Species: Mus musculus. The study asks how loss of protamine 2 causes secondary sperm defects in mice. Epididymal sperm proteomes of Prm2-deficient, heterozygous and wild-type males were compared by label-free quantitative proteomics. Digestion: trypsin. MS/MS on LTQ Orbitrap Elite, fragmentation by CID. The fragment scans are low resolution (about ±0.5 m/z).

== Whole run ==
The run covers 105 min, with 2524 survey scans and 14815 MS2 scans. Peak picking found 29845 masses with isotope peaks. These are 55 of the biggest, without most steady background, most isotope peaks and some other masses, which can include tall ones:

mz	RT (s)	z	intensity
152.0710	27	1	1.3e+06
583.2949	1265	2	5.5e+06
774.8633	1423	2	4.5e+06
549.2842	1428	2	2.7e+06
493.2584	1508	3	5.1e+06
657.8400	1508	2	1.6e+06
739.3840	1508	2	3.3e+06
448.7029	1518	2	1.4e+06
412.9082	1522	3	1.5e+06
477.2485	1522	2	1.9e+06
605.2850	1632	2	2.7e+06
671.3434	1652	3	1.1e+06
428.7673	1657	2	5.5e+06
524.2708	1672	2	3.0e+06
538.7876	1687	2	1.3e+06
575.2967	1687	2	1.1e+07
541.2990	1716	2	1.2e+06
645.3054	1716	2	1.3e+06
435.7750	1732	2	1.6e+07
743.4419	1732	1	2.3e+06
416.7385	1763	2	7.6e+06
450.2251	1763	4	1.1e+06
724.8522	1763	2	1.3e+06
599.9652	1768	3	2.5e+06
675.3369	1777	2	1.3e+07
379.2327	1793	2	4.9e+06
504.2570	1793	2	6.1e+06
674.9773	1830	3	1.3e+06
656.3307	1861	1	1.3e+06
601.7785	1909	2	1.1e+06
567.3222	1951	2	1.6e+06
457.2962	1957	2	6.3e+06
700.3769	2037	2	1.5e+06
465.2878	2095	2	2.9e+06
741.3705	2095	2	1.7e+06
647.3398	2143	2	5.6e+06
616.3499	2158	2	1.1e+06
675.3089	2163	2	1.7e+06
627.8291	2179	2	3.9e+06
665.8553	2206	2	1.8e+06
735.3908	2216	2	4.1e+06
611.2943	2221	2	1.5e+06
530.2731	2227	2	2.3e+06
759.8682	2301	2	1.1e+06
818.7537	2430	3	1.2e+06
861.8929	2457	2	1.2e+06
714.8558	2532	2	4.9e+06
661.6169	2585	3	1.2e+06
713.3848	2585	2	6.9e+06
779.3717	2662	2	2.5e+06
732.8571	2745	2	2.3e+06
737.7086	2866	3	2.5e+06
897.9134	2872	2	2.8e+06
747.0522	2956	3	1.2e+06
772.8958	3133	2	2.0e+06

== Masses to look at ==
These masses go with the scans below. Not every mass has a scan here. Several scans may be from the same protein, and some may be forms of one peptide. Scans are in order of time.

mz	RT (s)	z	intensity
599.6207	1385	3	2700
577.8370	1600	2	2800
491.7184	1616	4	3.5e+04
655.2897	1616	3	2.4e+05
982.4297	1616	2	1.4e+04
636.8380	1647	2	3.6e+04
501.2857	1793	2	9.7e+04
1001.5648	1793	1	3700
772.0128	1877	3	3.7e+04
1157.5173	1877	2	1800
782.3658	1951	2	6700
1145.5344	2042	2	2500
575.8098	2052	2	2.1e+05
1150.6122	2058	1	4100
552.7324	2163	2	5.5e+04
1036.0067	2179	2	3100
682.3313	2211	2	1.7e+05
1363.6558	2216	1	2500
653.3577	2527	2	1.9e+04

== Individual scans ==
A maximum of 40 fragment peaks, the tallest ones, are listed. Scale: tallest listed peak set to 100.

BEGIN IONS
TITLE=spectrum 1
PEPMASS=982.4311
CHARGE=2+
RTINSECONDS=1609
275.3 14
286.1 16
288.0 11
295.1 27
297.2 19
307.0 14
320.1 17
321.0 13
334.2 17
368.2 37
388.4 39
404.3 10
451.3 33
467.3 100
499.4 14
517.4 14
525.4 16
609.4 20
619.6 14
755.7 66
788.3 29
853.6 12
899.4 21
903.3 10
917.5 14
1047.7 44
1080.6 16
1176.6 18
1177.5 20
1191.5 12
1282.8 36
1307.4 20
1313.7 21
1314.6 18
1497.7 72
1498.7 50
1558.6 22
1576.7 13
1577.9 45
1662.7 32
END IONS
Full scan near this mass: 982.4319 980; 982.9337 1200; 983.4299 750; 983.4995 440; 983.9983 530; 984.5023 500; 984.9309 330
Fragment ions:
| m/z | ion |
|---|---|
| 275.3 | y2 +QK |
| 388.4 | y3 +L |
| 517.4 | y4 +E |
| 755.7 | y6 +HT |
| 1047.7 | y8 +YE |
| 1176.6 | y9 +E |
| 1313.7 | y10 +H |
| 1497.7 | y12 +PS |
| 295.1 | b2 +FM[Oxidation] |
| 467.3 | b4 +GD |
| 788.3 | b7 +PSH |
| 917.5 | b8 +E |
| 1080.6 | b9 +Y |
| 1576.7 | b13 |
| 499.4 | y4-H2O |
| 334.2 | b3-H2O |
| 899.4 | b8-H2O |
| 1191.5 | b10-H2O |
| 1558.6 | b13-H2O |
| 1314.6 | y10 isotope |
| 1498.7 | y12 isotope |
Call: FM[Oxidation]GDPSHEYEHTELQK
Confidence in the match: confident
Could also be: nothing close
Protein: Radial spoke head protein 9 homolog (Rsph9, Q9D9V4)

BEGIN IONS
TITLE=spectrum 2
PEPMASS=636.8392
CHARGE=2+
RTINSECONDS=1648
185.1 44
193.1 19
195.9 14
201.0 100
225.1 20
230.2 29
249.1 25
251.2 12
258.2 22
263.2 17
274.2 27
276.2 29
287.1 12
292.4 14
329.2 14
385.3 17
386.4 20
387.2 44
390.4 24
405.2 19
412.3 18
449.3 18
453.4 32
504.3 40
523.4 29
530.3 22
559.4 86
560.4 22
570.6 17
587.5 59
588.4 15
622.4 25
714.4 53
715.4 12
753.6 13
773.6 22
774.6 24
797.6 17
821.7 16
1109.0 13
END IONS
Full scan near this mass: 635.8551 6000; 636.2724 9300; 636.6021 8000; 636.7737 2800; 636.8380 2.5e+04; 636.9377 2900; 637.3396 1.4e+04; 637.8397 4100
Fragment ions:
| m/z | ion |
|---|---|
| 276.2 | y2 +EK |
| 405.2 | y3 +E |
| 504.3 | y4 +V |
| 714.4 | y6 +PI |
| 201.0 | b2 +SL |
| 329.2 | b3 +Q |
| 559.4 | b5 +TE |
| 258.2 | y2-H2O |
| 387.2 | y3-H2O |
| 412.3 | b4-H2O |
| 560.4 | b5 isotope |
| 715.4 | y6 isotope |
Call: SLQTEPIVEEK
Confidence in the match: confident
Could also be: nothing close
Protein: Fibrous sheath CABYR-binding protein (Fscb, A1EGX6)

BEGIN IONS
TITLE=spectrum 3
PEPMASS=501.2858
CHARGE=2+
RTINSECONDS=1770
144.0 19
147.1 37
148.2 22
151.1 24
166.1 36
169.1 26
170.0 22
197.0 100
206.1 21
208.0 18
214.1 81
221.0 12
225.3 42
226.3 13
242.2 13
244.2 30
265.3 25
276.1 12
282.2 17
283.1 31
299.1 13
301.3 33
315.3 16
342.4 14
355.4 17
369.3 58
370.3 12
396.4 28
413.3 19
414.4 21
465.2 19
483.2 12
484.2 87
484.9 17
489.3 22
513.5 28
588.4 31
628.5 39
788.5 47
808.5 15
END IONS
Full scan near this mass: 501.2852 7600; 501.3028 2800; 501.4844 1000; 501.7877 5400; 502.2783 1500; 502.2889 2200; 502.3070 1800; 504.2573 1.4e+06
Fragment ions:
| m/z | ion |
|---|---|
| 147.1 | y1 +K |
| 489.3 | y4 +DNL |
| 588.4 | y5 +V |
| 788.5 | y7 +SL |
| 214.1 | b2 +VN |
| 301.3 | b3 +S |
| 414.4 | b4 +L |
| 513.5 | b5 +V |
| 628.5 | b6 +D |
| 242.2 | y2-H2O |
| 283.1 | b3-H2O |
| 396.4 | b4-H2O |
Call: VNSLVDNLK
Confidence in the match: confident
Could also be: nothing close
Protein: Matrilysin (Mmp7, Q10738)

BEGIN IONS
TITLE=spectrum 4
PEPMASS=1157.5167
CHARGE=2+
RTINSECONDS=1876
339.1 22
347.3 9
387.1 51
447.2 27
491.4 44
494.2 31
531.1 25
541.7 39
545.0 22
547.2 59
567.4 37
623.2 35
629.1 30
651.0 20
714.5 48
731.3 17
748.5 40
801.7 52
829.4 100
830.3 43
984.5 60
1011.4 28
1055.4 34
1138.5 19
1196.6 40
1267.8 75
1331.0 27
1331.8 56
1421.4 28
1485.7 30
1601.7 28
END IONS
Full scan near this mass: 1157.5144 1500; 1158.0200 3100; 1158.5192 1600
Fragment ions:
| m/z | ion |
|---|---|
| 347.3 | y3 +AEK |
| 494.2 | y4 +M[Oxidation] |
| 623.2 | y5 +E |
| 984.5 | y8 +PTY |
| 1485.7 | y12 |
| 829.4 | b7 |
| 1055.4 | b9 +PE |
| 714.5 | b6 or b12²⁺ |
| 830.3 | b7 isotope |
Call: LDTLRDDPEM[Oxidation]QPTYEM[Oxidation]AEK
Confidence in the match: probable
Could also be: nothing close
Protein: Radial spoke head protein 6 homolog A (Rsph6a, Q8CDR2)

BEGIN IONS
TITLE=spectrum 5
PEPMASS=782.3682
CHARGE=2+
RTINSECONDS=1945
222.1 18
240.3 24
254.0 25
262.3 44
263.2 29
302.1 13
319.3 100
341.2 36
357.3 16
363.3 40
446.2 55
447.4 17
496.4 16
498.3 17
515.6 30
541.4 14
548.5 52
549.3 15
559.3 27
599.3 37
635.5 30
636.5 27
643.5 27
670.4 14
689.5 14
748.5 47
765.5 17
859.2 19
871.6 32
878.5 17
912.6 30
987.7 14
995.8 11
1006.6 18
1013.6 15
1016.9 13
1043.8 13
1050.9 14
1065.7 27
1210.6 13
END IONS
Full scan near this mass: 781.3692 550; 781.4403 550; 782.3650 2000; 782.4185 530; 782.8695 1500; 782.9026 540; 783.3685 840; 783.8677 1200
Fragment ions:
| m/z | ion |
|---|---|
| 262.3 | y2 +SR |
| 319.3 | y3 +G |
| 447.4 | y4 +Q |
| 548.5 | y5 +T |
| 635.5 | y6 +S |
| 748.5 | y7 +L |
| 446.2 | b4 |
| 559.3 | b5 +L |
| 987.7 | y9-H2O |
| 541.4 | b5-H2O |
| 670.4 | b6-NH3 |
Call: SDNELQELSTQGSR
Confidence in the match: confident
Could also be: nothing close
Protein: Clusterin (Clu, Q06890)

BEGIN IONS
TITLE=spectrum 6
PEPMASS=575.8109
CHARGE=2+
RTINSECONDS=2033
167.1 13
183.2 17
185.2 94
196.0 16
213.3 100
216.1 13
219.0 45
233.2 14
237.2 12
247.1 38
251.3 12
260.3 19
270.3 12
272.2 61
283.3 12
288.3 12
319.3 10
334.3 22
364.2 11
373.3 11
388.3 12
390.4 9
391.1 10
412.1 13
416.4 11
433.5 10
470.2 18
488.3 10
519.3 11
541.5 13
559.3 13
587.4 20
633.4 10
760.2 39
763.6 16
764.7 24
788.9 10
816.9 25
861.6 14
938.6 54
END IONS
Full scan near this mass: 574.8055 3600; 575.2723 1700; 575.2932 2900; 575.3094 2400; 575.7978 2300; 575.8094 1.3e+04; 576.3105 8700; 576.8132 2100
Fragment ions:
| m/z | ion |
|---|---|
| 587.4 | y5 |
| 938.6 | y8 +SYT |
| 519.3 | y9²⁺ +V |
| 213.3 | b2 +IV |
| 633.4 | b6-H2O |
| 861.6 | b8-H2O |
| 185.2 | a2 |
| 272.2 | y2 or a3 |
Call: IVSYTSDLPR
Confidence in the match: probable
Could also be: nothing close
Protein: Matrilysin (Mmp7, Q10738)

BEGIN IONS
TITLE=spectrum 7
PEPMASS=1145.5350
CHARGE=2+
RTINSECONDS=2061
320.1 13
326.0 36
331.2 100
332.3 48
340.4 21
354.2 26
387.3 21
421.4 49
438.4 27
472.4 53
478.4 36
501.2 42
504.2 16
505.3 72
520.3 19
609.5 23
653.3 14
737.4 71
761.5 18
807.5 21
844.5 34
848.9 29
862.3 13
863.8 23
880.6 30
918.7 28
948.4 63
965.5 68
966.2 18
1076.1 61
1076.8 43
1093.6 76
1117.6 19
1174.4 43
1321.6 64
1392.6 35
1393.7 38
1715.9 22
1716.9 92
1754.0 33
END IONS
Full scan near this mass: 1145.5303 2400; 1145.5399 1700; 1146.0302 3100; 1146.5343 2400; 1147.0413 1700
Fragment ions:
| m/z | ion |
|---|---|
| 965.5 | y9 |
| 1093.6 | y10 +Q |
| 1321.6 | y12 +EV |
| 1392.6 | y13 +A |
| 1715.9 | y16 +SVH |
| 331.2 | b3 +TTQ |
| 478.4 | b4 +F |
| 761.5 | b7 +PSV |
| 948.4 | y9-NH3 |
| 1393.7 | y13 isotope |
Call: TTQFPSVHAEVQSEETSEGAR
Confidence in the match: probable
Could also be: nothing close
Protein: Calcium-binding tyrosine phosphorylation-regulated protein (Cabyr, Q9D424)

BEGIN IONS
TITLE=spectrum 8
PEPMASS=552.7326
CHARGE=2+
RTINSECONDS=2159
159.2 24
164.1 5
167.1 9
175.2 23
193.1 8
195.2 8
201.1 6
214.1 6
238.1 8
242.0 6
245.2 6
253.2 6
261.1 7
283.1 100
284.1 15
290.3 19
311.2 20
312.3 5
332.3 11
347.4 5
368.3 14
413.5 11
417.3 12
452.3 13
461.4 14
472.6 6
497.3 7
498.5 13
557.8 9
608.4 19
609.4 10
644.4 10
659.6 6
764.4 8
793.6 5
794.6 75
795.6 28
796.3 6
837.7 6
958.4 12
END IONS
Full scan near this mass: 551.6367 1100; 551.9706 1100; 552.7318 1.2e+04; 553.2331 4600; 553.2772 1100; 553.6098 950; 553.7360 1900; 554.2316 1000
Fragment ions:
| m/z | ion |
|---|---|
| 175.2 | y1 +R |
| 290.3 | y2 +D |
| 347.4 | y3 +G |
| 461.4 | y4 +N |
| 608.4 | y5 +M[Oxidation] |
| 794.6 | y6 +W |
| 311.2 | b2 +YF |
| 497.3 | b3 +W |
| 644.4 | b4 +M[Oxidation] |
| 283.1 | a2 |
| 159.2 | immonium W |
| 609.4 | y5 isotope |
| 795.6 | y6 isotope |
Call: YFWM[Oxidation]NGDR
Confidence in the match: confident
Could also be: nothing close
Protein: Clusterin (Clu, Q06890)

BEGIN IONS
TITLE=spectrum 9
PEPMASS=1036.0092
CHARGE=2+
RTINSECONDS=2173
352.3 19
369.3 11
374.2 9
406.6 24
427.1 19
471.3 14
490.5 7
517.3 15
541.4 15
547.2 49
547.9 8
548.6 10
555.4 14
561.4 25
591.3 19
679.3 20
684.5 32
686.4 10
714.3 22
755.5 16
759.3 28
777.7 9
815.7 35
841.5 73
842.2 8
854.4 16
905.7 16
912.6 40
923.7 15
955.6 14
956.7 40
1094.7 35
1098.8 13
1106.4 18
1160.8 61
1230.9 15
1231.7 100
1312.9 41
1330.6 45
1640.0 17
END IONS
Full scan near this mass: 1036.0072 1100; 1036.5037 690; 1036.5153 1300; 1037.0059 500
Fragment ions:
| m/z | ion |
|---|---|
| 547.2 | y5 |
| 684.5 | y6 +H |
| 755.5 | y7 +A |
| 854.4 | y8 +V |
| 955.6 | y9 +T |
| 1230.9 | y12 +AGF |
| 841.5 | b8 |
| 912.6 | b9 +A |
| 1640.0 | b16 |
| 369.3 | b4-H2O |
| 517.3 | b5-NH3 |
| 1098.8 | b11-H2O |
| 714.3 | a7 |
Call: ATDVM[Oxidation]AHVAGFTVAHDVSAR
Confidence in the match: probable
Could also be: nothing close
Protein: Oxaloacetate tautomerase Fahd2a, mitochondrial (Fahd2a, Q3TC72)

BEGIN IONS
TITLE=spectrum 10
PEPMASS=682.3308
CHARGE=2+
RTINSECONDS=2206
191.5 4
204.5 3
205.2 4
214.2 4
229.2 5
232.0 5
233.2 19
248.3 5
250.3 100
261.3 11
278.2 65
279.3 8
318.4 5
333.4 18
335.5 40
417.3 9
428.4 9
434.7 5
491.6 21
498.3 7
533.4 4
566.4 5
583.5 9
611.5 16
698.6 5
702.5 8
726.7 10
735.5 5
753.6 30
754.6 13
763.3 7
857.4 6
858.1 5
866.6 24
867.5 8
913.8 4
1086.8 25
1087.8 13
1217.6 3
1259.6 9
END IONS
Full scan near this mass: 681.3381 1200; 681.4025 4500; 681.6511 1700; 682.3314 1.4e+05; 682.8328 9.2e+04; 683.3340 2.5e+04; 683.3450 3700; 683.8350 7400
Fragment ions:
| m/z | ion |
|---|---|
| 333.4 | y3 +GEK |
| 491.6 | y5 +GT |
| 753.6 | y7 +YV |
| 866.6 | y8 +I |
| 1086.8 | y10 +GY |
| 278.2 | b2 +NY |
| 335.5 | b3 +G |
| 498.3 | b4 +Y |
| 611.5 | b5 +I |
| 1217.6 | b11 |
| 417.3 | y4-NH3 |
| 735.5 | y7-H2O |
| 261.3 | b2-NH3 |
| 318.4 | b3-NH3 |
| 913.8 | b8-NH3 |
| 250.3 | a2 |
| 583.5 | a5 |
| 754.6 | y7 isotope |
| 867.5 | y8 isotope |
| 1087.8 | y10 isotope |
Call: NYGYIYVGTGEK
Confidence in the match: confident
Could also be: nothing close
Protein: Radial spoke head protein 9 homolog (Rsph9, Q9D9V4)

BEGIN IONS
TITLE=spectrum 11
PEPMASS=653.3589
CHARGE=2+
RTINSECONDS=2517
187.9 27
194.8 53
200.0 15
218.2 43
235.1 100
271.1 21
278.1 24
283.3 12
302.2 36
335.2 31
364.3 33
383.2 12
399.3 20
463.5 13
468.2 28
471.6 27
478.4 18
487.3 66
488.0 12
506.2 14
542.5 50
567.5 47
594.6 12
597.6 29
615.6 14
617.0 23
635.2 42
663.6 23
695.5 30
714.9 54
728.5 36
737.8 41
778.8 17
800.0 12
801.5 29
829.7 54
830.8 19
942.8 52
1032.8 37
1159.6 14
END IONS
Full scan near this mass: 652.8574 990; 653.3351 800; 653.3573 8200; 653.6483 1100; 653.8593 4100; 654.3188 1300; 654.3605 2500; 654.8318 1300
Fragment ions:
| m/z | ion |
|---|---|
| 487.3 | y4 |
| 615.6 | y5 +Q |
| 728.5 | y6 +L |
| 829.7 | y7 +T |
| 942.8 | y8 +I |
| 235.1 | b2 +SM[Oxidation] |
| 364.3 | b3 +E |
| 1159.6 | b10 |
| 801.5 | b7-H2O |
| 830.8 | y7 isotope |
Call: SM[Oxidation]EITLQVLQK
Confidence in the match: confident
Could also be: nothing close
Protein: Uncharacterized protein C12orf60 homolog (Q810N5)

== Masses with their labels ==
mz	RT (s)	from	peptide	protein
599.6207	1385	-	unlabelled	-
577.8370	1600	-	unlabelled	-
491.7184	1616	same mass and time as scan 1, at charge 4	FM[Oxidation]GDPSHEYEHTELQK	Rsph9
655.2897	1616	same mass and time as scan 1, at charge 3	FM[Oxidation]GDPSHEYEHTELQK	Rsph9
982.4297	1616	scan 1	FM[Oxidation]GDPSHEYEHTELQK	Rsph9
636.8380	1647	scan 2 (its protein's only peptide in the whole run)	SLQTEPIVEEK	Fscb (rests on one peptide)
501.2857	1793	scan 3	VNSLVDNLK	Mmp7
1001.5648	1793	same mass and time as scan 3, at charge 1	VNSLVDNLK	Mmp7
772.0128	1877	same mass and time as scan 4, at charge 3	LDTLRDDPEM[Oxidation]QPTYEM[Oxidation]AEK	Rsph6a
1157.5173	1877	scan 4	LDTLRDDPEM[Oxidation]QPTYEM[Oxidation]AEK	Rsph6a
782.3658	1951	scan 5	SDNELQELSTQGSR	Clu
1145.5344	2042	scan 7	TTQFPSVHAEVQSEETSEGAR	Cabyr
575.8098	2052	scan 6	IVSYTSDLPR	Mmp7
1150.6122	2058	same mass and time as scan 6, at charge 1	IVSYTSDLPR	Mmp7
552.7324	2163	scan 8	YFWM[Oxidation]NGDR	Clu
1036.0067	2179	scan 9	ATDVM[Oxidation]AHVAGFTVAHDVSAR	Fahd2a
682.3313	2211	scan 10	NYGYIYVGTGEK	Rsph9
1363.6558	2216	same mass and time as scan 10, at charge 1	NYGYIYVGTGEK	Rsph9
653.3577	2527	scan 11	SM[Oxidation]EITLQVLQK	Uncharacterized protein C12orf60 homolog (Q810N5)

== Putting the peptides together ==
- Scans 1 and 10: 2 peptides of Radial spoke head protein 9 homolog (Rsph9, Q9D9V4). These scans cover residues 103-118 and 257-268 of its 276 residues.
- Scans 3 and 6: 2 peptides of Matrilysin (Mmp7, Q10738). These scans cover residues 52-60 and 113-122 of its 264 residues.
- Scans 5 and 8: 2 peptides of Clusterin (Clu, Q06890). These scans cover residues 26-39 and 150-157 of its 448 residues.